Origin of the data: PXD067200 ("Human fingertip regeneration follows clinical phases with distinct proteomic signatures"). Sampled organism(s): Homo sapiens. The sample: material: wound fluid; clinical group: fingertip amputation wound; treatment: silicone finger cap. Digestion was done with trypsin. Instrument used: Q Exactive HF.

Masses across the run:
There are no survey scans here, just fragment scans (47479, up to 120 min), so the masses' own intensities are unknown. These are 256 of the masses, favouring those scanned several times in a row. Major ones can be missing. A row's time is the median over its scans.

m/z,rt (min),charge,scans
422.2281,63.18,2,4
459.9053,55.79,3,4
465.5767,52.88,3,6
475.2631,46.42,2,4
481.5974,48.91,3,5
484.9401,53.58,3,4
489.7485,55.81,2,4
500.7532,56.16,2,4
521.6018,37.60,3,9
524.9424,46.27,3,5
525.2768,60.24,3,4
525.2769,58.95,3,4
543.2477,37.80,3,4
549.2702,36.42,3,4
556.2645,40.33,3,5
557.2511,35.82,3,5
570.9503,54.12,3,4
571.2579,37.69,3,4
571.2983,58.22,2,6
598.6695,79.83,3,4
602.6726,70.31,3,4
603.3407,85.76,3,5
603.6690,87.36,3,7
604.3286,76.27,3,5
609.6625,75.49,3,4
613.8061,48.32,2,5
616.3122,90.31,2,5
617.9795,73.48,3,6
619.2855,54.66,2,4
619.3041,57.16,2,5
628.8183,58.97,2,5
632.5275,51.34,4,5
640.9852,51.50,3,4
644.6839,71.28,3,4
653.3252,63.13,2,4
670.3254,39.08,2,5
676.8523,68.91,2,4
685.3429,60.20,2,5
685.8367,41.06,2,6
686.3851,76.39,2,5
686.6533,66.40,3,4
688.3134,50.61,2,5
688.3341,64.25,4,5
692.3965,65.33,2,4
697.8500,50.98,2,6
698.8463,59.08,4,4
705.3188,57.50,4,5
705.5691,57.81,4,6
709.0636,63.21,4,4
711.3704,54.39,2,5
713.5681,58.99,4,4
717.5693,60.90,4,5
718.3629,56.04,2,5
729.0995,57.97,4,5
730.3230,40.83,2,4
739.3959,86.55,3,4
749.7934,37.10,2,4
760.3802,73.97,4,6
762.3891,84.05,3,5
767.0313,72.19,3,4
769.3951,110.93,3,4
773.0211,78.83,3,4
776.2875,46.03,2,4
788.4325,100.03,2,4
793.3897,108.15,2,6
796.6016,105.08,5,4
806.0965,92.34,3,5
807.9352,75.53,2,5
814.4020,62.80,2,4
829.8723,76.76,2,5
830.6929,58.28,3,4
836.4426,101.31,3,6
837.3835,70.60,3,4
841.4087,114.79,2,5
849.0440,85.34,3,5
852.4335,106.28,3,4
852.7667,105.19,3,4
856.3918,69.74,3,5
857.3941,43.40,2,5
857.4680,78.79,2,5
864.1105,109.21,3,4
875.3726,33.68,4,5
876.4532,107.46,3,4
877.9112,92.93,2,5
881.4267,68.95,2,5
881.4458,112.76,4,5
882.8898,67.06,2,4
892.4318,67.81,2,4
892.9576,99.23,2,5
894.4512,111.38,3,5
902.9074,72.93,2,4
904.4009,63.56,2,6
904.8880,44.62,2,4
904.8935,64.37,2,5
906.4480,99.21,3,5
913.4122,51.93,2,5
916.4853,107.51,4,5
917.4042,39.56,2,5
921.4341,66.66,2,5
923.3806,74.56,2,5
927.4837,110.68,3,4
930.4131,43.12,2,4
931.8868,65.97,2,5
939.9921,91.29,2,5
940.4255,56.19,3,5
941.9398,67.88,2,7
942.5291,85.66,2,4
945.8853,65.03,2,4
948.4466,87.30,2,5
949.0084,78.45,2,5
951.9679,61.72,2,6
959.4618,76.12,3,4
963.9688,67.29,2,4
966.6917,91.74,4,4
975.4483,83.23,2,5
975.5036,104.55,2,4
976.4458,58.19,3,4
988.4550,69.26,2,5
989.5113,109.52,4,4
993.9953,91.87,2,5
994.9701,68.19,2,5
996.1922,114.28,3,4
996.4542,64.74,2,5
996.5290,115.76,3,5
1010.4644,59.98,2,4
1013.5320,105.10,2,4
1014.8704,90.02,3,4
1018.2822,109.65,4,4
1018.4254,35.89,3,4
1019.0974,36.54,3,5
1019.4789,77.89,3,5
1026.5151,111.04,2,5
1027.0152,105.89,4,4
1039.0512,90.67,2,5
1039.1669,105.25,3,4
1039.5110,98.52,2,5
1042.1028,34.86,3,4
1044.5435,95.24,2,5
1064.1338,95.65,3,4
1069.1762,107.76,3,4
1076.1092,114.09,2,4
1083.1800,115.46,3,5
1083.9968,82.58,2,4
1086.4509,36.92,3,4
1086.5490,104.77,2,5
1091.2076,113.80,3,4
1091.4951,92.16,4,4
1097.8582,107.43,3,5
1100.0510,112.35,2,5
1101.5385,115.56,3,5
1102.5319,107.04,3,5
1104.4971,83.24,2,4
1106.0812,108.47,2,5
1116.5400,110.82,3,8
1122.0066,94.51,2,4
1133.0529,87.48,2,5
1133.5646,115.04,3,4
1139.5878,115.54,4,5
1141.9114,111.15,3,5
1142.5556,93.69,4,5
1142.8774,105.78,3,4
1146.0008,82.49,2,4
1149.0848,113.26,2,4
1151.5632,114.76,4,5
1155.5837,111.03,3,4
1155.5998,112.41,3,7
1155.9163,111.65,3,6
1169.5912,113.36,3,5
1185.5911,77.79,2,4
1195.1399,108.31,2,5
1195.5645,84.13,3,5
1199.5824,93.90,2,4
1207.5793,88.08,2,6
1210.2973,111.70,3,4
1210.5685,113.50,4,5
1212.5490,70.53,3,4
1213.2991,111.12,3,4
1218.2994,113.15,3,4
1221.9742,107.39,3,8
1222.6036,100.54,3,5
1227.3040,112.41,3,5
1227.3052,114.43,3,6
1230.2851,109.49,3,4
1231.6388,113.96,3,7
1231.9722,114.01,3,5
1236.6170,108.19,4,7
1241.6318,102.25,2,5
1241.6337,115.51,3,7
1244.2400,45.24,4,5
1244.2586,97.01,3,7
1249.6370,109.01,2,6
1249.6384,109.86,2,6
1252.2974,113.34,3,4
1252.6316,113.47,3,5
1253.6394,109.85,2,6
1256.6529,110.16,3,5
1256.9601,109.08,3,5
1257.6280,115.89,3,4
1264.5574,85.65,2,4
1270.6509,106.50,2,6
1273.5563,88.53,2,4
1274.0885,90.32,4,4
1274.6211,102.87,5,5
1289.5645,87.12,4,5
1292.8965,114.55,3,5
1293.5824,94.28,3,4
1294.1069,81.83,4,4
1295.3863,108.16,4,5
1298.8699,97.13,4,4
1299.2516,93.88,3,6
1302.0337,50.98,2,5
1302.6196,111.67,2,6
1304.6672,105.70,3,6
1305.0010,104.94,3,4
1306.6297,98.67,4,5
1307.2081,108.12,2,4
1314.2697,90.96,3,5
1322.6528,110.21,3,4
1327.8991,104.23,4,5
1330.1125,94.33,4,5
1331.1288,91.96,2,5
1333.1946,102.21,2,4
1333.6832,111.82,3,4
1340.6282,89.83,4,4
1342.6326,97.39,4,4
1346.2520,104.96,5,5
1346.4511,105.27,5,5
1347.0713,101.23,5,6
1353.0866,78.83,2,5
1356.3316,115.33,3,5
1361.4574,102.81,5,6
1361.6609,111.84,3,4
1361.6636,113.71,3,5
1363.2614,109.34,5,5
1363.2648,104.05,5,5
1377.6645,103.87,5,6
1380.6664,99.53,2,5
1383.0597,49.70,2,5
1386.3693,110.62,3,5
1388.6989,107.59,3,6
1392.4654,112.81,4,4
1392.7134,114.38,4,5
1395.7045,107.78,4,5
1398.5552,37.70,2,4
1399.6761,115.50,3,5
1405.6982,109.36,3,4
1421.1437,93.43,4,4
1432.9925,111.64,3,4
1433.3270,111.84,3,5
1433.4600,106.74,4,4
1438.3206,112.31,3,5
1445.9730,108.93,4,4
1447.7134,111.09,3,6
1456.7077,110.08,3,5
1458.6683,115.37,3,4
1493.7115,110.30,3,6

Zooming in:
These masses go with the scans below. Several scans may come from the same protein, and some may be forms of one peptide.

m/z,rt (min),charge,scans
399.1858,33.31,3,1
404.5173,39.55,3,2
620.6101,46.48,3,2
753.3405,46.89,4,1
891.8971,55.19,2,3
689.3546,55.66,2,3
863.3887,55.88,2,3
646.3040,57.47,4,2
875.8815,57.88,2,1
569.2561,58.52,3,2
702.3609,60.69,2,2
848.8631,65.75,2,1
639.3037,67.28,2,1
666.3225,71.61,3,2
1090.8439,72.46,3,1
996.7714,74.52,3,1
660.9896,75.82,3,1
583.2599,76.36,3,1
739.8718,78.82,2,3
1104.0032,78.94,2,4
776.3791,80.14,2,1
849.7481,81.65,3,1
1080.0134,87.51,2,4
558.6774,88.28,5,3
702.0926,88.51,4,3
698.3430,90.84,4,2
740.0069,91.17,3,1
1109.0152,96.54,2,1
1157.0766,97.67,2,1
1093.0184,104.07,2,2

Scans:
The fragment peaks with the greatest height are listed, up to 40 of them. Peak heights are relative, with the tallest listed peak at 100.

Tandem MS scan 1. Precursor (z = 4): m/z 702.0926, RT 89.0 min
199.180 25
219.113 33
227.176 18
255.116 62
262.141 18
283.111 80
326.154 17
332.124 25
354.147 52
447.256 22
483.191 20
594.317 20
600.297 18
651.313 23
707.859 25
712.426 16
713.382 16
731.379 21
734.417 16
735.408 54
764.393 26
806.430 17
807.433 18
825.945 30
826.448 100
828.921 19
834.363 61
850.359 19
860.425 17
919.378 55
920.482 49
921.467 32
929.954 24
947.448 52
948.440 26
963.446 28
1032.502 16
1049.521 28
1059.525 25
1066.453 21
Peptide call: SM(diox)GGKEDLIWELLNQAQEHFGKDK
Confidence: likely, 75%
Alternative assignments: another sequence or form, long shot, 25%
Source protein: Serotransferrin (TF, P02787), if the peptide is right
Fragment assignments:
* 262.141 = y2
* 447.256 = y4
* 594.317 = y5
* 651.313 = y11^2+
* 707.859 = y12^2+
* 713.382 = y6-H2O
* 731.379 = y6
* 764.393 = y13^2+
* 828.921 = y14^2+
* 850.359 = b8
* 860.425 = y7
* 963.446 = b9
* 1059.525 = y9

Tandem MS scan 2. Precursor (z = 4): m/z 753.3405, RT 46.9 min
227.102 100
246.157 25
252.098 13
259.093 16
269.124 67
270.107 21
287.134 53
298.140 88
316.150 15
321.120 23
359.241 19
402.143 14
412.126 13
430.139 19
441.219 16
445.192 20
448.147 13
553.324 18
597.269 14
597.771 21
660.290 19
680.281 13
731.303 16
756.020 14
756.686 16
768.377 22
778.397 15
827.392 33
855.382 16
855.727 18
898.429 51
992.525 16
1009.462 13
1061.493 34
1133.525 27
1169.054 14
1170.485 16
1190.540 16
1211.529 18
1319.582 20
Peptide call: EGTC(cam)PEAPTDEC(cam)KPVKW(ox)C(cam)ALSHHER
Confidence: toss-up, 40%
Alternative assignments: another sequence or form, toss-up, 60%
Source protein: Serotransferrin (TF, P02787), if the peptide is right
Fragment assignments:
* 270.107 = b3-H2O
* 287.134 = y2-NH3
* 298.140 = internal PEA
* 430.139 = b4-H2O
* 441.219 = y3
* 448.147 = b4
* 597.269 = y9-H2O^2+
* 731.303 = internal PTDEC(cam)K
* 756.020 = y18^3+
* 768.377 = y12^2+
* 778.397 = y6
* 1009.462 = y8
* 1133.525 = y18^2+
* 1169.054 = y19^2+
* 1211.529 = y9

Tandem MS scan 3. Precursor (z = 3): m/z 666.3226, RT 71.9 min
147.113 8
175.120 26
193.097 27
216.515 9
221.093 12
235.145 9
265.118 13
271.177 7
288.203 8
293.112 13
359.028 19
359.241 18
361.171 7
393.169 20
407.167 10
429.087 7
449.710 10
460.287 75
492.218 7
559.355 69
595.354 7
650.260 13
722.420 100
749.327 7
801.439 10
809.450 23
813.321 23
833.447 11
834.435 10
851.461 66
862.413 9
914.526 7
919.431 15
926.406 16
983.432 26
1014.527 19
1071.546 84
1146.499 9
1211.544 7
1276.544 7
Peptide call: M(ox)DAK(cam)MYLGYEYVTAIR
Confidence: long shot, 30%
Alternative assignments: MDAK(cam)M(ox)YLGYEYVTAIR, long shot, 20%; M(ox)D(cam)AKMYLGYEYVTAIR, long shot, 15%; (cam)-M(ox)DAKMYLGYEYVTAIR, long shot, 5%; another sequence or form, long shot, 30%
Source protein: Serotransferrin (TF, P02787), if the peptide is right
Fragment assignments (best match):
* 175.120 = y1
* 193.097 = internal GY-CO
* 221.093 = internal GY
* 265.118 = internal YE-CO
* 271.177 = y2-NH3
* 288.203 = y2
* 293.112 = internal YE
* 359.241 = y3
* 407.167 = b6^2+
* 460.287 = y4
* 492.218 = b8^2+
* 559.355 = y5
* 650.260 = b5
* 722.420 = y6
* 749.327 = b6-CH4SO
* 813.321 = b6
* 833.447 = y7-H2O
* 834.435 = y7-NH3
* 851.461 = y7
* 862.413 = b7-CH4SO
* 919.431 = b8-CH4SO
* 926.406 = b7
* 983.432 = b8
* 1014.527 = y8
* 1071.546 = y9
* 1146.499 = b9
* 1211.544 = b10-CH4SO

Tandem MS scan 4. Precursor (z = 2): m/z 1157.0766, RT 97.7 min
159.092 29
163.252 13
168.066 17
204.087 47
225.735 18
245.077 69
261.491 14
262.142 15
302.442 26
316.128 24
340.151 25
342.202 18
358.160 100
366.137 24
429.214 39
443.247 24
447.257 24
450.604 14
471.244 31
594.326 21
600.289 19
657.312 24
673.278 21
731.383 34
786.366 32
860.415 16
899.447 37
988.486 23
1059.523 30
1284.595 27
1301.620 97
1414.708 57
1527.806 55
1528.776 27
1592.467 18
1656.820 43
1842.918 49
Peptide call: EDLIWELLNQAQEHFGKDK
Confidence: near certain, 99%
Alternative assignments: nothing close
Source protein: Serotransferrin (TF, P02787)
Fragment assignments:
* 159.092 = Imm-W
* 245.077 = b2
* 262.142 = y2
* 316.128 = internal WE
* 340.151 = b3-H2O
* 342.202 = internal DLI
* 358.160 = b3
* 429.214 = internal IWE
* 443.247 = a4
* 447.257 = y4
* 471.244 = b4
* 594.326 = y5
* 657.312 = b5
* 731.383 = y6
* 786.366 = b6
* 860.415 = y7
* 899.447 = b7
* 988.486 = y8
* 1059.523 = y9
* 1284.595 = y11-NH3
* 1301.620 = y11
* 1414.708 = y12
* 1527.806 = y13
* 1656.820 = y14
* 1842.918 = y15

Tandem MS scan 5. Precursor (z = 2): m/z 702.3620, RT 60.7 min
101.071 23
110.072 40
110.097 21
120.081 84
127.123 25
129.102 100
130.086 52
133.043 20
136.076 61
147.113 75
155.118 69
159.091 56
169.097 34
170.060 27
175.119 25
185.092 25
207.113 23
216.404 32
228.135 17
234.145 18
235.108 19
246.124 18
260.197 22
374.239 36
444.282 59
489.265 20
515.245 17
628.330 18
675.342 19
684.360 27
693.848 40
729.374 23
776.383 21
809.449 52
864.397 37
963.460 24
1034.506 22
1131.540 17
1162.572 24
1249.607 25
Peptide call: (+26)-KSASDLTWDNLK
Confidence: very likely, 90%
Alternative assignments: nothing close
Source protein: Serotransferrin (TF, P02787)
Fragment assignments:
* 127.123 = a1
* 129.102 = y1-H2O
* 130.086 = y1-NH3
* 147.113 = y1
* 155.118 = b1
* 159.091 = Imm-W
* 260.197 = y2
* 374.239 = y3
* 489.265 = y4
* 515.245 = b5
* 628.330 = b6
* 675.342 = y5
* 693.848 = prec-NH3^2+
* 729.374 = b7
* 776.383 = y6
* 1162.572 = y10
* 1249.607 = y11

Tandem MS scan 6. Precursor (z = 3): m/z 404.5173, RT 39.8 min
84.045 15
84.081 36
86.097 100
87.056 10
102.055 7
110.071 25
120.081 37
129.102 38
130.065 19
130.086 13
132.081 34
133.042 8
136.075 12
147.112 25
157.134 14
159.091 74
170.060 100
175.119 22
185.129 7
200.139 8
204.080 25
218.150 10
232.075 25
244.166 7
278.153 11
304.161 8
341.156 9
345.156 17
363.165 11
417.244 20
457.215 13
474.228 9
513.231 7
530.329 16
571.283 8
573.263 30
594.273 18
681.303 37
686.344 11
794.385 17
Peptide call: WC(cam)ALSHH(ox)ER
Confidence: likely, 75%
Alternative assignments: another sequence or form, long shot, 25%
Source protein: Serotransferrin (TF, P02787), if the peptide is right
Fragment assignments:
* 84.045 = Imm-E-H2O
* 86.097 = Imm-L/I
* 102.055 = Imm-E
* 110.071 = Imm-H
* 133.042 = Imm-C(cam)
* 159.091 = Imm-W
* 175.119 = y1
* 304.161 = y2
* 341.156 = y5^2+
* 345.156 = internal C(cam)AL
* 457.215 = y3
* 513.231 = y8^2+
* 594.273 = y4
* 681.303 = y5
* 794.385 = y6

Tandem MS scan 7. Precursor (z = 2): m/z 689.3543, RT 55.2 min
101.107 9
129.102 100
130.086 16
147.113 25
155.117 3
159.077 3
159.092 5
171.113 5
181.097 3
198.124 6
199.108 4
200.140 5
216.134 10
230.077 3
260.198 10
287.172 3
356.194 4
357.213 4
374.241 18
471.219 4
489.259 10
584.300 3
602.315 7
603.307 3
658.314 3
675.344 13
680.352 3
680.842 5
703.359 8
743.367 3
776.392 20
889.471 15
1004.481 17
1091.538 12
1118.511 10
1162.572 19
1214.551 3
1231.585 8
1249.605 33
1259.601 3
Against scan 5, the neutral mass is about 26.02 Da lighter. Shared peaks include scan 5's y1, y2, y3, y5, y6, y10 and y11. Moved by the same mass: that scan's b6 to 602.315, b7 to 703.359.
Peptide call: KSASDLTWDNLK
Confidence: near certain, 99%
Alternative assignments: nothing close
Source protein: Serotransferrin (TF, P02787)
Fragment assignments:
* 101.107 = a1
* 129.102 = y1-H2O
* 130.086 = y1-NH3
* 147.113 = y1
* 159.077 = internal SA
* 159.092 = Imm-W
* 198.124 = b2-H2O
* 199.108 = b2-NH3
* 216.134 = b2
* 230.077 = internal DN
* 260.198 = y2
* 287.172 = b3
* 356.194 = b4-H2O
* 357.213 = y3-NH3
* 374.241 = y3
* 471.219 = b5-H2O
* 584.300 = b6-H2O
* 602.315 = b6
* 658.314 = y5-NH3
* 675.344 = y5
* 680.352 = prec-H2O^2+
* 680.842 = prec-NH3^2+
* 703.359 = b7
* 776.392 = y6
* 889.471 = y7
* 1091.538 = y9
* 1118.511 = b10
* 1162.572 = y10
* 1231.585 = b11
* 1249.605 = y11

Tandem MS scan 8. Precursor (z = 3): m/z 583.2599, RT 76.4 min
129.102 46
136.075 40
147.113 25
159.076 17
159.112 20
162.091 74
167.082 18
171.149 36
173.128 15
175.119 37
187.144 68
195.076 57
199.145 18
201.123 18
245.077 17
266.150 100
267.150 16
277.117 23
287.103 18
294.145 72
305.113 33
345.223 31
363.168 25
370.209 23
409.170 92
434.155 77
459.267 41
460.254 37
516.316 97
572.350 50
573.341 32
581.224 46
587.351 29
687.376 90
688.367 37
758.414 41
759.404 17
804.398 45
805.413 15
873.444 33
Peptide call: (ac)-FDEFFSEGC(cam)APGSKK
Confidence: very likely, 90%
Alternative assignments: nothing close
Source protein: Serotransferrin (TF, P02787)
Fragment assignments:
* 129.102 = y1-H2O
* 147.113 = y1
* 162.091 = a1
* 277.117 = a2
* 287.103 = b2-H2O
* 305.113 = b2
* 370.209 = internal PGSK
* 434.155 = b3
* 516.316 = y5
* 581.224 = b4
* 587.351 = y6
* 804.398 = y8

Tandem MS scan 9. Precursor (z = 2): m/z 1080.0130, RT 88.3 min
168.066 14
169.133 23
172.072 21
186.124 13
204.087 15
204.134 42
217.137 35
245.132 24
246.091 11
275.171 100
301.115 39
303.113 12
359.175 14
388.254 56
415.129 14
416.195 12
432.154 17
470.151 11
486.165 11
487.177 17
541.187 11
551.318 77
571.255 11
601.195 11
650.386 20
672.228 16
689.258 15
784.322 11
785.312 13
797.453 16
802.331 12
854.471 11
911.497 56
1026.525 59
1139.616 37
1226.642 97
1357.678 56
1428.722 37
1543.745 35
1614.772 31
Peptide call: IMNGEADAMSLDGGFVYIAGK
Confidence: near certain, 99%
Alternative assignments: nothing close
Source protein: Serotransferrin (TF, P02787)
Fragment assignments:
* 172.072 = internal NG
* 186.124 = y2-H2O
* 204.134 = y2
* 217.137 = a2
* 245.132 = b2
* 246.091 = internal MN
* 275.171 = y3
* 301.115 = internal NGE
* 303.113 = internal MNG
* 359.175 = b3
* 388.254 = y4
* 416.195 = b4
* 432.154 = internal MNGE
* 551.318 = y5
* 650.386 = y6
* 784.322 = b8-H2O
* 785.312 = b8-NH3
* 797.453 = y7
* 802.331 = b8
* 854.471 = y8
* 911.497 = y9
* 1026.525 = y10
* 1139.616 = y11
* 1226.642 = y12
* 1357.678 = y13
* 1428.722 = y14
* 1543.745 = y15
* 1614.772 = y16

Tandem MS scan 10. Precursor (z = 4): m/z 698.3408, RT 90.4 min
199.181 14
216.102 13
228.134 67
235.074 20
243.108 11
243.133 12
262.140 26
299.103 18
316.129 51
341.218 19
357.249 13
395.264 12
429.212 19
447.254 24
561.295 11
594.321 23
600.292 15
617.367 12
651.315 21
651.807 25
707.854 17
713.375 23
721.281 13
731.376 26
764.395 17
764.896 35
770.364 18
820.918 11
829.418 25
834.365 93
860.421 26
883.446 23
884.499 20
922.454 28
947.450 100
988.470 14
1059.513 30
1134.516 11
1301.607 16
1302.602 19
Compared with scan 4, the neutral mass is about 477.20 Da heavier. Shared peaks include that scan's y2, y4, y5, y6, y7, y8 and y9.
Peptide call: SM(ox)GGKEDLIWELLN(deam)QAQEHFGKDK
Confidence: likely, 65%
Alternative assignments: SM(ox)GGKEDLIWELLNQ(deam)AQEHFGKDK, long shot, 20%; another sequence or form, long shot, 15%
Source protein: Serotransferrin (TF, P02787)
Fragment assignments (best match):
* 235.074 = b2
* 243.133 = internal EL
* 262.140 = y2
* 316.129 = internal WE
* 429.212 = internal IWE
* 447.254 = y4
* 594.321 = y5
* 651.807 = y11^2+
* 713.375 = y6-H2O
* 721.281 = b7
* 731.376 = y6
* 764.896 = y13^2+
* 770.364 = b8-CH4SO
* 829.418 = y14^2+
* 834.365 = b8
* 860.421 = y7
* 883.446 = b9-CH4SO
* 922.454 = y15^2+
* 947.450 = b9
* 988.470 = y8
* 1059.513 = y9
* 1302.602 = y11

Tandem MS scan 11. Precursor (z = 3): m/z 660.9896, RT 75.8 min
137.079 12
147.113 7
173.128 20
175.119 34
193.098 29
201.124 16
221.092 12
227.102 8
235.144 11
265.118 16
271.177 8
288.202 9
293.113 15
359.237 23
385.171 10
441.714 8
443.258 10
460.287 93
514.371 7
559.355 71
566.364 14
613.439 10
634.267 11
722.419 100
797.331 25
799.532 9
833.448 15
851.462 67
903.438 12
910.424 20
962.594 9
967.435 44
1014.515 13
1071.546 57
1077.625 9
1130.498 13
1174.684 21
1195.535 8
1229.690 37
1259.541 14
Peptide call: MDAK(cam)MYLGYEYVTAIR
Confidence: long shot, 35%
Alternative assignments: MD(cam)AKMYLGYEYVTAIR, long shot, 15%; M(cam)DAKMYLGYEYVTAIR, long shot, 10%; (cam)-MDAKMYLGYEYVTAIR, long shot, 5%; another sequence or form, long shot, 35%
Source protein: Serotransferrin (TF, P02787), if the peptide is right
Fragment assignments (best match):
* 173.128 = internal VT-CO
* 175.119 = y1
* 193.098 = internal GY-CO
* 201.124 = internal VT
* 221.092 = internal GY
* 265.118 = internal YE-CO
* 271.177 = y2-NH3
* 288.202 = y2
* 293.113 = internal YE
* 359.237 = y3
* 443.258 = y4-NH3
* 460.287 = y4
* 559.355 = y5
* 634.267 = b5
* 722.419 = y6
* 797.331 = b6
* 833.448 = y7-H2O
* 851.462 = y7
* 967.435 = b8
* 1014.515 = y8
* 1071.546 = y9
* 1130.498 = b9
* 1259.541 = b10

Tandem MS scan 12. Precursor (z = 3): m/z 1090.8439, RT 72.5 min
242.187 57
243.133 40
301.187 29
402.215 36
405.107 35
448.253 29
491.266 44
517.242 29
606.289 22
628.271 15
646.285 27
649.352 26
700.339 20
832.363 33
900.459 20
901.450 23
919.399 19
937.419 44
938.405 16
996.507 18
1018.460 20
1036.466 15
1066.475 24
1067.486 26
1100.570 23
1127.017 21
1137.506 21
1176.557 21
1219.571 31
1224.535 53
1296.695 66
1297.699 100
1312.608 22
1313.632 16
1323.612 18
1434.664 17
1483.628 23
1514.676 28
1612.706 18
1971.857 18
Peptide call: LKC(cam)DEWSVNSVGK(ac)IEC(cam)VSAETTEDC(cam)IAK
Confidence: toss-up, 55%
Alternative assignments: another sequence or form, toss-up, 45%
Source protein: Serotransferrin (TF, P02787), if the peptide is right
Fragment assignments:
* 242.187 = b2
* 243.133 = internal IE
* 402.215 = b3
* 405.107 = internal C(cam)DE
* 491.266 = y4
* 517.242 = b4
* 606.289 = y5
* 628.271 = b5-H2O
* 646.285 = b5
* 832.363 = b6
* 919.399 = b7
* 937.419 = y8
* 1018.460 = b8
* 1066.475 = y9
* 1067.486 = b18^2+
* 1127.017 = y20^2+
* 1137.506 = y10
* 1176.557 = y21^2+
* 1224.535 = y11
* 1323.612 = y12
* 1483.628 = y13
* 1612.706 = y14

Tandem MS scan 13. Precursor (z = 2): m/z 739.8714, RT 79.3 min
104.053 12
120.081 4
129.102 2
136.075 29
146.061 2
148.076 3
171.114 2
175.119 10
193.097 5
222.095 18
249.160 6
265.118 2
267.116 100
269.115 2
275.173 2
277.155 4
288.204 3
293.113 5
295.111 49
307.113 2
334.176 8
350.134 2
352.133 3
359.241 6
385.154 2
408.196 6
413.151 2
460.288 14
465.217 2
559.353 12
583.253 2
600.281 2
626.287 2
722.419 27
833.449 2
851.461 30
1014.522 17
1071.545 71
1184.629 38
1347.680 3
Peptide call: MYLGYEYVTAIR
Confidence: near certain, 99%
Alternative assignments: nothing close
Source protein: Serotransferrin (TF, P02787)
Fragment assignments:
* 104.053 = Imm-M
* 136.075 = Imm-Y
* 171.114 = internal LG
* 175.119 = y1
* 249.160 = internal YL-CO
* 265.118 = internal YE-CO
* 267.116 = a2
* 277.155 = internal YL
* 288.204 = y2
* 293.113 = internal YE
* 295.111 = b2
* 334.176 = internal YLG
* 350.134 = internal GYE
* 359.241 = y3
* 408.196 = b3
* 460.288 = y4
* 465.217 = b4
* 559.353 = y5
* 722.419 = y6
* 833.449 = y7-H2O
* 851.461 = y7
* 1014.522 = y8
* 1071.545 = y9
* 1184.629 = y10

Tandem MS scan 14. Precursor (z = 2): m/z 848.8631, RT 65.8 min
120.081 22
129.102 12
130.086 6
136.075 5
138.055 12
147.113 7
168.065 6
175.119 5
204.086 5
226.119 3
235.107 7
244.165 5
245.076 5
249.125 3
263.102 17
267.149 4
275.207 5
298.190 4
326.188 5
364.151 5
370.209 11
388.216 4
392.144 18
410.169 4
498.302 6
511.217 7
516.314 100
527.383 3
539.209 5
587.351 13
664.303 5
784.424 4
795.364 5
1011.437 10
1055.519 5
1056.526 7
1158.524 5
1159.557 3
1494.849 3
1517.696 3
Compared with scan 8, the neutral mass is about 51.05 Da lighter. The peaks in common include that scan's y1, y5 and y6.
Peptide call: FDEFFSEGC(triox)APGSKK
Confidence: very likely, 90%
Alternative assignments: nothing close
Source protein: Serotransferrin (TF, P02787)
Fragment assignments:
* 120.081 = Imm-F
* 129.102 = y1-H2O
* 130.086 = y1-NH3
* 147.113 = y1
* 226.119 = internal APG
* 235.107 = a2
* 245.076 = internal DE
* 263.102 = b2
* 275.207 = y2
* 364.151 = a3
* 370.209 = internal PGSK
* 392.144 = b3
* 498.302 = y5-H2O
* 511.217 = a4
* 516.314 = y5
* 539.209 = b4
* 587.351 = y6
* 795.364 = y8
* 1011.437 = y10

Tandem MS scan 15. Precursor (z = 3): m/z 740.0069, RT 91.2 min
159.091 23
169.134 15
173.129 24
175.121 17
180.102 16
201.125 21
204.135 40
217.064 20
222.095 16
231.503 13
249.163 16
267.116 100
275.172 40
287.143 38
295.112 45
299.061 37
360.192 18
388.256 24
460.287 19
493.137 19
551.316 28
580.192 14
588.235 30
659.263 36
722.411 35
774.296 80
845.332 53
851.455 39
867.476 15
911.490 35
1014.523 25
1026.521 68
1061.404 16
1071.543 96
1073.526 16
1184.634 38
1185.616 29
Peptide call: (carb)-IMNGEADAM(ox)SLDGGFVYIAGK
Confidence: long shot, 35%
Alternative assignments: another sequence or form, likely, 65%
Source protein: Serotransferrin (TF, P02787), if the peptide is right
Fragment assignments:
* 204.135 = y2
* 275.172 = y3
* 388.256 = y4
* 551.316 = y5
* 588.235 = b5
* 774.296 = b7
* 845.332 = b8
* 911.490 = y9
* 1026.521 = y10
* 1061.404 = b10-H2O

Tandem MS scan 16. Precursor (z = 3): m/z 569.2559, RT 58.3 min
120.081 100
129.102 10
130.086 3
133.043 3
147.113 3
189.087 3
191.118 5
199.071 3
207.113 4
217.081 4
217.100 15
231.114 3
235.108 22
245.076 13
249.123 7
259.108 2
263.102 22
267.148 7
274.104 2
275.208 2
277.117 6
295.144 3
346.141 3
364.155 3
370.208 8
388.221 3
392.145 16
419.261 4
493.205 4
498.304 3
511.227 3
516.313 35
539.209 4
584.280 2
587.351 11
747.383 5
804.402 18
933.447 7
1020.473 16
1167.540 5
Relative to scan 14, the neutral mass is about 9.03 Da heavier. Recurring here: that scan's b2, b3, b4, y1, y2, y5 and y6. Shifted by that mass: scan 14's y8 to 804.402, y10 to 1020.473.
Peptide call: FDEFFSEGC(cam)APGSKK
Confidence: near certain, 99%
Alternative assignments: nothing close
Source protein: Serotransferrin (TF, P02787)
Fragment assignments:
* 120.081 = Imm-F
* 129.102 = y1-H2O
* 130.086 = y1-NH3
* 133.043 = Imm-C(cam)
* 147.113 = y1
* 189.087 = internal SE-CO
* 199.071 = internal SE-H2O
* 217.081 = internal SE
* 235.108 = a2
* 245.076 = internal DE
* 249.123 = internal EF-CO
* 259.108 = internal EF-H2O
* 263.102 = b2
* 267.148 = internal FF-CO
* 274.104 = internal SEG
* 275.208 = y2
* 277.117 = internal EF
* 295.144 = internal FF
* 370.208 = internal PGSK
* 392.145 = b3
* 419.261 = y4
* 498.304 = y5-H2O
* 516.313 = y5
* 539.209 = b4
* 584.280 = y11^2+
* 587.351 = y6
* 747.383 = y7
* 804.402 = y8
* 933.447 = y9
* 1020.473 = y10
* 1167.540 = y11

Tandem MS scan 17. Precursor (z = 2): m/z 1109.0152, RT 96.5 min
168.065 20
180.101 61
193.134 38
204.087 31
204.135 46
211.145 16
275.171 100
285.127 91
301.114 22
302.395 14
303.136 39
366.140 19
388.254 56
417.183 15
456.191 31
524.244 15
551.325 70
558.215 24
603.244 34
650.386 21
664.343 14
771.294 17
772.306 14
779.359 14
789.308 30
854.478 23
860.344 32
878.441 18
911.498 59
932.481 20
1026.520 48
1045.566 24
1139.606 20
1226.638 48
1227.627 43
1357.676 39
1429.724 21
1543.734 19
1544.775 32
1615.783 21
Against scan 9, this peptide measures about 58.00 Da heavier. Recurring here: scan 9's y6, y8, y9, y10, y11, y12, y13 and y15. Moved by the same mass: that scan's b2 to 303.136, b3 to 417.183, b8 to 860.344.
Peptide call: (ac)-IM(ox)NGEADAMSLDGGFVYIAGK
Confidence: very likely, 85%
Alternative assignments: another sequence or form, long shot, 15%
Source protein: Serotransferrin (TF, P02787)
Fragment assignments:
* 204.135 = y2
* 275.171 = y3
* 285.127 = b2-H2O
* 301.114 = internal NGE
* 303.136 = b2
* 388.254 = y4
* 417.183 = b3
* 456.191 = b4-H2O
* 603.244 = b5
* 650.386 = y6
* 771.294 = b7-H2O
* 789.308 = b7
* 854.478 = y8
* 860.344 = b8
* 911.498 = y9
* 1026.520 = y10
* 1139.606 = y11
* 1226.638 = y12
* 1357.676 = y13
* 1543.734 = y15

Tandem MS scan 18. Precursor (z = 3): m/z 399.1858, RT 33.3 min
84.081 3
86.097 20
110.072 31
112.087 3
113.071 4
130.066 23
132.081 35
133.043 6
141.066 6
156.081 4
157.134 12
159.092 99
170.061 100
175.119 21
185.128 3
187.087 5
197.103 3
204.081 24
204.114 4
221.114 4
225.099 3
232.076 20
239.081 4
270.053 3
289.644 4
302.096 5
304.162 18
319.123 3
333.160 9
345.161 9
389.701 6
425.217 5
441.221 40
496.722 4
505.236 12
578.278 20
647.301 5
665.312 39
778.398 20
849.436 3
Peptide call: WC(cam)ALSHHER
Confidence: near certain, 99%
Alternative assignments: nothing close
Source protein: Serotransferrin (TF, P02787)
Fragment assignments:
* 86.097 = Imm-L/I
* 110.072 = Imm-H
* 112.087 = Imm-R-NH3
* 133.043 = Imm-C(cam)
* 157.134 = internal AL-CO
* 159.092 = Imm-W
* 175.119 = y1
* 185.128 = internal AL
* 197.103 = internal SH-CO
* 204.081 = internal C(cam)A-CO
* 221.114 = y3^2+
* 225.099 = internal SH
* 232.076 = internal C(cam)A
* 289.644 = y4^2+
* 304.162 = y2
* 319.123 = a2
* 333.160 = y5^2+
* 345.161 = internal C(cam)AL
* 389.701 = y6^2+
* 425.217 = y7^2+
* 441.221 = y3
* 496.722 = y8-NH3^2+
* 505.236 = y8^2+
* 578.278 = y4
* 647.301 = y5-H2O
* 665.312 = y5
* 778.398 = y6
* 849.436 = y7

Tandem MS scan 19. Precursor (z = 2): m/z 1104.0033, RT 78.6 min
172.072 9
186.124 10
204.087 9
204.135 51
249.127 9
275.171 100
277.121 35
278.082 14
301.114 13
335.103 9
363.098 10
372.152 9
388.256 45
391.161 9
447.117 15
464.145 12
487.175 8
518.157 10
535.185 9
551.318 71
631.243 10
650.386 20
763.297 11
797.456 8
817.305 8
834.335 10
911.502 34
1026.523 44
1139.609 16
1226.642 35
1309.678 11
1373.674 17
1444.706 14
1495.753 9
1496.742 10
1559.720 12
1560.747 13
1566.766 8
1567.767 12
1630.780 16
Compared with scan 17, this peptide measures about 10.02 Da lighter. The peaks in common include that scan's y2, y3, y4, y6, y9, y10, y11 and y12.
Peptide call: IM(diox)NGEADAM(ox)SLDGGFVYIAGK
Confidence: very likely, 85%
Alternative assignments: another sequence or form, long shot, 15%
Source protein: Serotransferrin (TF, P02787)
Fragment assignments:
* 172.072 = internal NG
* 186.124 = y2-H2O
* 204.135 = y2
* 249.127 = a2
* 275.171 = y3
* 277.121 = b2
* 278.082 = internal M(diox)N
* 301.114 = internal NGE
* 335.103 = internal M(diox)NG
* 372.152 = internal NGEA
* 388.256 = y4
* 391.161 = b3
* 464.145 = internal M(diox)NGE
* 551.318 = y5
* 631.243 = b6-NH3
* 650.386 = y6
* 763.297 = b7
* 797.456 = y7
* 817.305 = b8-NH3
* 834.335 = b8
* 911.502 = y9
* 1026.523 = y10
* 1139.609 = y11
* 1226.642 = y12
* 1309.678 = y13-CH4SO
* 1373.674 = y13
* 1444.706 = y14
* 1630.780 = y16

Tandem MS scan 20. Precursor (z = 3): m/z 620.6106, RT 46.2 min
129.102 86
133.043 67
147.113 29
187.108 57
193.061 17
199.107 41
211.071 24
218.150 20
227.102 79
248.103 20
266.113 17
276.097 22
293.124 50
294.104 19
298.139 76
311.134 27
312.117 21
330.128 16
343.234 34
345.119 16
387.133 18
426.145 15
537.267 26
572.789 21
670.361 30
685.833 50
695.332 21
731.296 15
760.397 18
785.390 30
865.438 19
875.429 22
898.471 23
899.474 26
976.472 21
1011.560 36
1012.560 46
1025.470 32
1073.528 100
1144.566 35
Peptide call: (ac)-EGTC(cam)PEAPTDEC(cam)KPVK
Confidence: likely, 80%
Alternative assignments: another sequence or form, long shot, 20%
Source protein: Serotransferrin (TF, P02787), if the peptide is right
Fragment assignments:
* 129.102 = y1-H2O
* 133.043 = Imm-C(cam)
* 147.113 = y1
* 211.071 = b2-H2O
* 298.139 = internal PEA
* 312.117 = b3-H2O
* 330.128 = b3
* 343.234 = y3
* 387.133 = internal C(cam)PE
* 537.267 = y9^2+
* 572.789 = y10^2+
* 685.833 = y12^2+
* 731.296 = internal PTDEC(cam)K
* 760.397 = y6
* 875.429 = y7
* 976.472 = y8
* 1073.528 = y9
* 1144.566 = y10

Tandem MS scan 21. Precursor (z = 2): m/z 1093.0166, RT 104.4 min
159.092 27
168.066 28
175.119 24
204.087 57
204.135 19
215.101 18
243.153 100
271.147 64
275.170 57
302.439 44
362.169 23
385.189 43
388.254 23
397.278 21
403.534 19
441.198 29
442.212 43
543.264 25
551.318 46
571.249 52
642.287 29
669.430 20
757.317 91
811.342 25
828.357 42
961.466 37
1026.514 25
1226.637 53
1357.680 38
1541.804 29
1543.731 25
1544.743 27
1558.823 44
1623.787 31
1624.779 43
Against scan 9, this peptide measures about 26.01 Da heavier. Shared peaks include scan 9's y2, y3, y4, y5, y10, y12, y13 and y15. Moved by the same mass: that scan's b2 to 271.147, b3 to 385.189, b4 to 442.212, b8 to 828.357.
Peptide call: (+26)-IMNGEADAMSLDGGFVYIAGK
Confidence: very likely, 90%
Alternative assignments: nothing close
Source protein: Serotransferrin (TF, P02787)
Fragment assignments:
* 204.135 = y2
* 243.153 = a2
* 271.147 = b2
* 275.170 = y3
* 385.189 = b3
* 388.254 = y4
* 442.212 = b4
* 551.318 = y5
* 571.249 = b5
* 642.287 = b6
* 757.317 = b7
* 828.357 = b8
* 1026.514 = y10
* 1226.637 = y12
* 1357.680 = y13
* 1543.731 = y15
* 1544.743 = y15 13C

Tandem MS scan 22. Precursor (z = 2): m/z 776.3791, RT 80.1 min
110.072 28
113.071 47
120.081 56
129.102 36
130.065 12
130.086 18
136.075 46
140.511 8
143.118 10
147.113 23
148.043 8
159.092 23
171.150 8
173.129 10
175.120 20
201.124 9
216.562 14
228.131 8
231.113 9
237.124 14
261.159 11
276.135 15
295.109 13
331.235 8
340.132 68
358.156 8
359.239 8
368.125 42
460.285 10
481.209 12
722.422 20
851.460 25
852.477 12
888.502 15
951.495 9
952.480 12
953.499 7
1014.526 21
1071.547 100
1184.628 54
Compared with scan 13, the neutral mass is about 73.02 Da heavier. Recurring here: scan 13's y1, y3, y4, y6, y7, y8, y9 and y10. Shifted by that mass: scan 13's b2 to 368.125, b3 to 481.209.
Peptide call: (cam)-M(ox)YLGYEYVTAIR
Confidence: toss-up, 55%
Alternative assignments: another sequence or form, toss-up, 45%
Source protein: Serotransferrin (TF, P02787), if the peptide is right
Fragment assignments:
* 136.075 = Imm-Y
* 173.129 = internal VT-CO
* 175.120 = y1
* 201.124 = internal VT
* 340.132 = a2
* 359.239 = y3
* 368.125 = b2
* 460.285 = y4
* 481.209 = b3
* 722.422 = y6
* 851.460 = y7
* 1014.526 = y8
* 1071.547 = y9
* 1184.628 = y10

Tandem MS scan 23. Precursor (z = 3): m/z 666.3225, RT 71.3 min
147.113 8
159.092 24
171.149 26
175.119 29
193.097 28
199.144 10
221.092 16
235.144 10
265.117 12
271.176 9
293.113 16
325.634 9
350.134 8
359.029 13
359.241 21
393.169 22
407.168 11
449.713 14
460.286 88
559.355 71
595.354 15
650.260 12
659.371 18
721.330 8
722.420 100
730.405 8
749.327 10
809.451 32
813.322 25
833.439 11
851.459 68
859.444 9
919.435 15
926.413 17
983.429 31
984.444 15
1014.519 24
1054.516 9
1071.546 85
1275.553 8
Peptide call: MDAK(cam)M(ox)YLGYEYVTAIR
Confidence: long shot, 30%
Alternative assignments: MD(cam)AKM(ox)YLGYEYVTAIR, long shot, 15%; (cam)-MDAKM(ox)YLGYEYVTAIR, long shot, 15%; M(cam)DAKM(ox)YLGYEYVTAIR, long shot, 5%; another sequence or form, long shot, 35%
Source protein: Serotransferrin (TF, P02787), if the peptide is right
Fragment assignments (best match):
* 175.119 = y1
* 193.097 = internal GY-CO
* 221.092 = internal GY
* 265.117 = internal YE-CO
* 271.176 = y2-NH3
* 293.113 = internal YE
* 325.634 = b5^2+
* 350.134 = internal GYE
* 359.241 = y3
* 407.168 = b6^2+
* 460.286 = y4
* 559.355 = y5
* 650.260 = b5
* 722.420 = y6
* 749.327 = b6-CH4SO
* 813.322 = b6
* 833.439 = y7-H2O
* 851.459 = y7
* 919.435 = b8-CH4SO
* 926.413 = b7
* 983.429 = b8
* 1014.519 = y8
* 1054.516 = y9-NH3
* 1071.546 = y9
* 1275.553 = b10

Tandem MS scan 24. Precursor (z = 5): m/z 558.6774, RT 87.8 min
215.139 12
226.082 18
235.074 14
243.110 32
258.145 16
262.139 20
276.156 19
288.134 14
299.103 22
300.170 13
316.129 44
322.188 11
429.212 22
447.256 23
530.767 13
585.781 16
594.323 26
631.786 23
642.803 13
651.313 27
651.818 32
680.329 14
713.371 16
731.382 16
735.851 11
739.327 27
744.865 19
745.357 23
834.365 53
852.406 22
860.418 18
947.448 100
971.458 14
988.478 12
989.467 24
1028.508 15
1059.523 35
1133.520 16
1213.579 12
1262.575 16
Relative to scan 4, the neutral mass is about 476.21 Da heavier. Shared peaks include scan 4's y2, y4, y5, y6, y7, y8 and y9. Shifted by that mass: that scan's b3 to 834.365 (b8 here), b4 to 947.448 (b9 here), b5 to 1133.520 (b10 here), b6 to 1262.575 (b11 here).
Peptide call: SM(ox)GGKEDLIWELLNQAQEHFGKDK
Confidence: near certain, 99%
Alternative assignments: nothing close
Source protein: Serotransferrin (TF, P02787)
Fragment assignments:
* 235.074 = b2
* 243.110 = internal NQ
* 258.145 = internal KE
* 262.139 = y2
* 288.134 = internal WE-CO
* 300.170 = internal IW
* 316.129 = internal WE
* 429.212 = internal IWE
* 447.256 = y4
* 585.781 = y10-NH3^2+
* 594.323 = y5
* 631.786 = b11^2+
* 642.803 = y11-NH3^2+
* 651.313 = y11^2+
* 651.818 = y11^2+ 13C
* 713.371 = y6-H2O
* 731.382 = y6
* 744.865 = b13^2+
* 834.365 = b8
* 860.418 = y7
* 947.448 = b9
* 971.458 = y8-NH3
* 988.478 = y8
* 1059.523 = y9
* 1133.520 = b10
* 1262.575 = b11

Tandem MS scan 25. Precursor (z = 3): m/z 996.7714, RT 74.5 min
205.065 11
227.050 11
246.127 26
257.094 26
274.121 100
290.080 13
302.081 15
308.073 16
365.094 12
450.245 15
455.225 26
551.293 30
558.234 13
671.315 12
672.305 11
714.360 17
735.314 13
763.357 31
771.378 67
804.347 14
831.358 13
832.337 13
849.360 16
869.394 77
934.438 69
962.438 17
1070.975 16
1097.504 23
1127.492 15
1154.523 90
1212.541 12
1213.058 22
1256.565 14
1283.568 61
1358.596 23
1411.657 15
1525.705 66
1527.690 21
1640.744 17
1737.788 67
Peptide call: LC(cam)M(ox)GSGLNLC(cam)EPN(deam)NKEGYYGYTGAFR
Confidence: very likely, 95%
Alternative assignments: nothing close
Source protein: Serotransferrin (TF, P02787)
Fragment assignments:
* 205.065 = internal M(ox)G
* 246.127 = a2
* 274.121 = b2
* 290.080 = internal C(cam)E
* 308.073 = internal C(cam)M(ox)
* 365.094 = internal C(cam)M(ox)G
* 450.245 = y4
* 455.225 = internal PN(deam)NK
* 551.293 = y5
* 558.234 = b6-CH4SO
* 671.315 = b7-CH4SO
* 714.360 = y6
* 735.314 = b7
* 763.357 = y13^2+
* 771.378 = y7
* 832.337 = b8-NH3
* 849.360 = b8
* 869.394 = y15^2+
* 934.438 = y8
* 962.438 = b9
* 1097.504 = y9
* 1127.492 = y19^2+
* 1154.523 = y10
* 1212.541 = y21^2+
* 1283.568 = y11
* 1411.657 = y12
* 1525.705 = y13
* 1640.744 = y14
* 1737.788 = y15

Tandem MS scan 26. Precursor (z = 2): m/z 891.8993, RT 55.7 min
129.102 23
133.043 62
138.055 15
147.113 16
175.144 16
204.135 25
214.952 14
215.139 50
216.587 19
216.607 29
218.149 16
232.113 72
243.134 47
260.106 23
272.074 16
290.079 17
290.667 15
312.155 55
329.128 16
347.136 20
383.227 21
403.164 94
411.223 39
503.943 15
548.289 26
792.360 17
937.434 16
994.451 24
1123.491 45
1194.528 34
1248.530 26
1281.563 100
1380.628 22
Peptide call: IEC(cam)VSAETTE(cam)DC(cam)IAK
Confidence: long shot, 30%
Alternative assignments: IEC(cam)VSAETTED(cam)C(cam)IAK, long shot, 25%; another sequence or form, toss-up, 45%
Source protein: Serotransferrin (TF, P02787), if the peptide is right
Fragment assignments (best match):
* 129.102 = y1-H2O
* 133.043 = Imm-C(cam)
* 147.113 = y1
* 215.139 = a2
* 218.149 = y2
* 232.113 = internal C(cam)V-CO
* 243.134 = b2
* 260.106 = internal C(cam)V
* 290.079 = internal EC(cam)
* 329.128 = internal C(cam)VS-H2O
* 347.136 = internal C(cam)VS
* 403.164 = b3
* 792.360 = y6
* 994.451 = y8
* 1123.491 = y9
* 1194.528 = y10
* 1281.563 = y11
* 1380.628 = y12

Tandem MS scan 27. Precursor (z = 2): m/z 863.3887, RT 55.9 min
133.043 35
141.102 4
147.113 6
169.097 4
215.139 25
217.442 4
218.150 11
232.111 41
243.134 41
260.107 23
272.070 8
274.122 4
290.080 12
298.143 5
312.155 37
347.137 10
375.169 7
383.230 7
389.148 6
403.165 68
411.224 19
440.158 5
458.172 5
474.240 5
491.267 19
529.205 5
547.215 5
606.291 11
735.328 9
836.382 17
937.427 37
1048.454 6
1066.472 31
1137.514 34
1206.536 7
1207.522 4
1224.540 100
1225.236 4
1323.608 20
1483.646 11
Peptide call: IEC(cam)VSAETTEDC(cam)IAK
Confidence: near certain, 99%
Alternative assignments: nothing close
Source protein: Serotransferrin (TF, P02787)
Fragment assignments:
* 133.043 = Imm-C(cam)
* 147.113 = y1
* 215.139 = a2
* 218.150 = y2
* 232.111 = internal C(cam)V-CO
* 243.134 = b2
* 260.107 = internal C(cam)V
* 272.070 = internal EC(cam)-H2O
* 274.122 = internal C(cam)I
* 290.080 = internal EC(cam)
* 347.137 = internal C(cam)VS
* 375.169 = a3
* 389.148 = internal EC(cam)V
* 403.165 = b3
* 474.240 = y4-NH3
* 491.267 = y4
* 606.291 = y5
* 735.328 = y6
* 836.382 = y7
* 937.427 = y8
* 1048.454 = y9-H2O
* 1066.472 = y9
* 1137.514 = y10
* 1206.536 = y11-H2O
* 1207.522 = y11-NH3
* 1224.540 = y11
* 1323.608 = y12
* 1483.646 = y13

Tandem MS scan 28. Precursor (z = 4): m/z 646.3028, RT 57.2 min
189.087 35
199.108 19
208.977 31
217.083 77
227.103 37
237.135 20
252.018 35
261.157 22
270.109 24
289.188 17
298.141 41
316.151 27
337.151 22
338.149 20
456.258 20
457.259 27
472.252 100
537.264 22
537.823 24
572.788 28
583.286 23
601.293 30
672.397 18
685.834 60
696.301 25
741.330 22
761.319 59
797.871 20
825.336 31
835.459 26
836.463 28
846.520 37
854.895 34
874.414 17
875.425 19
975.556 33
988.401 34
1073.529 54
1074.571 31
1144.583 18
Peptide call: KDSSLC(cam)K(cam)LC(cam)MGSGLNLC(cam)EPNNK
Confidence: long shot, 20%
Alternative assignments: K(cam)DSSLC(cam)KLC(cam)MGSGLNLC(cam)EPNNK, long shot, 5%; another sequence or form, likely, 75%
Source protein: Serotransferrin (TF, P02787), if the peptide is right
Fragment assignments (best match):
* 227.103 = b2-NH3
* 261.157 = y2
* 337.151 = b6-H2O^2+
* 472.252 = y4
* 583.286 = y5-H2O
* 601.293 = y5
* 741.330 = b13^2+
* 761.319 = y6
* 797.871 = b14^2+
* 854.895 = b15^2+
* 874.414 = y7
* 875.425 = y7 13C

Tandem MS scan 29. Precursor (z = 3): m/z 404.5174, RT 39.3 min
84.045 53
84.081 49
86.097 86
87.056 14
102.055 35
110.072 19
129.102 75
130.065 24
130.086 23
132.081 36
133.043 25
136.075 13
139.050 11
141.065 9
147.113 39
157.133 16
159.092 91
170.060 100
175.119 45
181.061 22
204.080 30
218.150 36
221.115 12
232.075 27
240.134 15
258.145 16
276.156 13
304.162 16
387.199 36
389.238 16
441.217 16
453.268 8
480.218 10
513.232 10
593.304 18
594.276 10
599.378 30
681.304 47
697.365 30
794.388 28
Against scan 18, this peptide measures about 15.99 Da heavier. Shared peaks include scan 18's y1, y2, y3 and y3^2+. Moved by the same mass, divided by the ion's charge: that scan's y4 to 594.276, y5 to 681.304, y6 to 794.388, y8^2+ to 513.232.
Peptide call: WC(cam)ALSH(ox)HER
Confidence: very likely, 90%
Alternative assignments: nothing close
Source protein: Serotransferrin (TF, P02787)
Fragment assignments:
* 84.045 = Imm-E-H2O
* 86.097 = Imm-L/I
* 102.055 = Imm-E
* 110.072 = Imm-H
* 133.043 = Imm-C(cam)
* 159.092 = Imm-W
* 175.119 = y1
* 221.115 = y3^2+
* 304.162 = y2
* 441.217 = y3
* 513.232 = y8^2+
* 594.276 = y4
* 681.304 = y5
* 794.388 = y6

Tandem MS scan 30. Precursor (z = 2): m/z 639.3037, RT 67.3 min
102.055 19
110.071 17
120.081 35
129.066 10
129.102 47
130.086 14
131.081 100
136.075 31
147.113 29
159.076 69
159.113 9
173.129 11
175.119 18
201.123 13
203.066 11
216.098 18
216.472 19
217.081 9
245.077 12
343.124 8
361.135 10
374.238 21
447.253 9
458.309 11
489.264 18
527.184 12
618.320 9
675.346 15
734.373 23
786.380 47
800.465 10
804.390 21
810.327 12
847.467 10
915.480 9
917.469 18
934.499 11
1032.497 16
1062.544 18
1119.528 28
Against scan 7, this peptide measures about 100.10 Da lighter. Shared peaks include scan 7's y1, y3 and y5.
Peptide call: SASDLT(fo)WDNLK
Confidence: very likely, 90%
Alternative assignments: nothing close
Source protein: Serotransferrin (TF, P02787)
Fragment assignments:
* 129.102 = y1-H2O
* 130.086 = y1-NH3
* 131.081 = a2
* 147.113 = y1
* 159.076 = b2
* 203.066 = internal SD
* 343.124 = b4-H2O
* 361.135 = b4
* 374.238 = y3
* 489.264 = y4
* 675.346 = y5
* 786.380 = y6-H2O
* 804.390 = y6
* 917.469 = y7
* 1032.497 = y8
* 1119.528 = y9

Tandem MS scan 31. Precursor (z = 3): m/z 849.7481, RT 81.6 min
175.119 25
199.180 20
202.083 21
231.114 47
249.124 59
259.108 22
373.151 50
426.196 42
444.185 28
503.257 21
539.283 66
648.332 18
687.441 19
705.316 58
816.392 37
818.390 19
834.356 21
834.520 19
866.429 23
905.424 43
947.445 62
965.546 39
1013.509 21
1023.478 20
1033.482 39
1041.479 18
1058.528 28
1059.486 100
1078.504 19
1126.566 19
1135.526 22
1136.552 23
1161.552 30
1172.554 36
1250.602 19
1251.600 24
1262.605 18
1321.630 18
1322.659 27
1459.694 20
Peptide call: SM(ox)GGKEDLIWELLN(deam)QAQEHFGK
Confidence: long shot, 35%
Alternative assignments: SM(ox)GGKEDLIWELLNQ(deam)AQEHFGK, long shot, 20%; another sequence or form, toss-up, 45%
Source protein: Serotransferrin (TF, P02787), if the peptide is right
Fragment assignments (best match):
* 816.392 = y7
* 834.356 = b8
* 866.429 = b15^2+
* 947.445 = b9
* 1041.479 = y9-H2O
* 1059.486 = y9
* 1172.554 = y10

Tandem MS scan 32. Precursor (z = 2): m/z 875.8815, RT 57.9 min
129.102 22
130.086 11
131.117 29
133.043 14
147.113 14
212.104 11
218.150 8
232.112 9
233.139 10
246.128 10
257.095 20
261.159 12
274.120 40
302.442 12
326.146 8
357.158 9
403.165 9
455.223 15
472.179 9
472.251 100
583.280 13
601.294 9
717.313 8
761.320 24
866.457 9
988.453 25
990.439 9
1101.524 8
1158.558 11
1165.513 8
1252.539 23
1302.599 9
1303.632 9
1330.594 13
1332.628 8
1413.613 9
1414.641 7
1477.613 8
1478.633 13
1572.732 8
Peptide call: LC(cam)M(ox)GS(fo)GLNLC(cam)EPNNK
Confidence: very likely, 85%
Alternative assignments: another sequence or form, long shot, 15%
Source protein: Serotransferrin (TF, P02787)
Fragment assignments:
* 129.102 = y1-H2O
* 130.086 = y1-NH3
* 133.043 = Imm-C(cam)
* 147.113 = y1
* 212.104 = internal PN
* 246.128 = a2
* 261.159 = y2
* 274.120 = b2
* 326.146 = internal PNN
* 357.158 = b3-CH4SO
* 403.165 = internal LC(cam)E
* 455.223 = y4-NH3
* 472.251 = y4
* 583.280 = y5-H2O
* 601.294 = y5
* 761.320 = y6
* 988.453 = y8
* 990.439 = b9
* 1101.524 = y9
* 1158.558 = y10
* 1330.594 = y12
* 1477.613 = y13

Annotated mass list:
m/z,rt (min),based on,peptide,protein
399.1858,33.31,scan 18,WC(cam)ALSHHER,TF
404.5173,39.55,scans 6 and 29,WC(cam)ALSH(ox)HER,TF
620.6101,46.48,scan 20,(ac)-EGTC(cam)PEAPTDEC(cam)KPVK (uncertain),"TF, if the peptide is right"
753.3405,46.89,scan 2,EGTC(cam)PEAPTDEC(cam)KPVKW(ox)C(cam)ALSHHER (only a guess),"TF, if the peptide is right"
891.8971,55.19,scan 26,IEC(cam)VSAETTE(cam)DC(cam)IAK (only a guess),"TF, if the peptide is right"
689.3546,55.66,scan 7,KSASDLTWDNLK,TF
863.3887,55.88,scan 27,IEC(cam)VSAETTEDC(cam)IAK,TF
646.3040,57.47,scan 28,KDSSLC(cam)K(cam)LC(cam)MGSGLNLC(cam)EPNNK (only a guess),"TF, if the peptide is right"
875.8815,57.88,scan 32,LC(cam)M(ox)GS(fo)GLNLC(cam)EPNNK,TF
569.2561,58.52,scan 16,FDEFFSEGC(cam)APGSKK,TF
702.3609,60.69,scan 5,(+26)-KSASDLTWDNLK,TF
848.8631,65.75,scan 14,FDEFFSEGC(triox)APGSKK,TF
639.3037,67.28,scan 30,SASDLT(fo)WDNLK,TF
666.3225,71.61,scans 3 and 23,MDAK(cam)M(ox)YLGYEYVTAIR (only a guess),"TF, if the peptide is right"
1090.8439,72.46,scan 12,LKC(cam)DEWSVNSVGK(ac)IEC(cam)VSAETTEDC(cam)IAK (uncertain),"TF, if the peptide is right"
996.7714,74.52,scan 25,LC(cam)M(ox)GSGLNLC(cam)EPN(deam)NKEGYYGYTGAFR,TF
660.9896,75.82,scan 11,MDAK(cam)MYLGYEYVTAIR (only a guess),"TF, if the peptide is right"
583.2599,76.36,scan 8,(ac)-FDEFFSEGC(cam)APGSKK,TF
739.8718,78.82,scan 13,MYLGYEYVTAIR,TF
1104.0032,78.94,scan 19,IM(diox)NGEADAM(ox)SLDGGFVYIAGK,TF
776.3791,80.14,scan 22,(cam)-M(ox)YLGYEYVTAIR (uncertain),"TF, if the peptide is right"
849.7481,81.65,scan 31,SM(ox)GGKEDLIWELLN(deam)QAQEHFGK (only a guess),"TF, if the peptide is right"
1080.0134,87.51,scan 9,IMNGEADAMSLDGGFVYIAGK,TF
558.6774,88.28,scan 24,SM(ox)GGKEDLIWELLNQAQEHFGKDK,TF
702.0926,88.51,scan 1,SM(diox)GGKEDLIWELLNQAQEHFGKDK (uncertain),"TF, if the peptide is right"
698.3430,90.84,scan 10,SM(ox)GGKEDLIWELLN(deam)QAQEHFGKDK (site uncertain),TF
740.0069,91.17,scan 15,(carb)-IMNGEADAM(ox)SLDGGFVYIAGK (only a guess),"TF, if the peptide is right"
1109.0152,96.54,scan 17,(ac)-IM(ox)NGEADAMSLDGGFVYIAGK,TF
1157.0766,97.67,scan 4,EDLIWELLNQAQEHFGKDK,TF
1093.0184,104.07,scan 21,(+26)-IMNGEADAMSLDGGFVYIAGK,TF

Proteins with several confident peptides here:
- Scans 4, 5, 7, 8, 9, 10, 13, 14, 16, 17, 18, 19, 21, 24, 25, 27, 29, 30 and 32: 11 peptides of Serotransferrin (TF, P02787). These scans cover residues 274-297, 332-343, 363-371, 385-420, 453-464, 495-509 and 516-541 of its 698 residues. Scans 1, 2, 3, 6, 11, 12, 15, 20, 22, 23, 26, 28 and 31 may belong here too.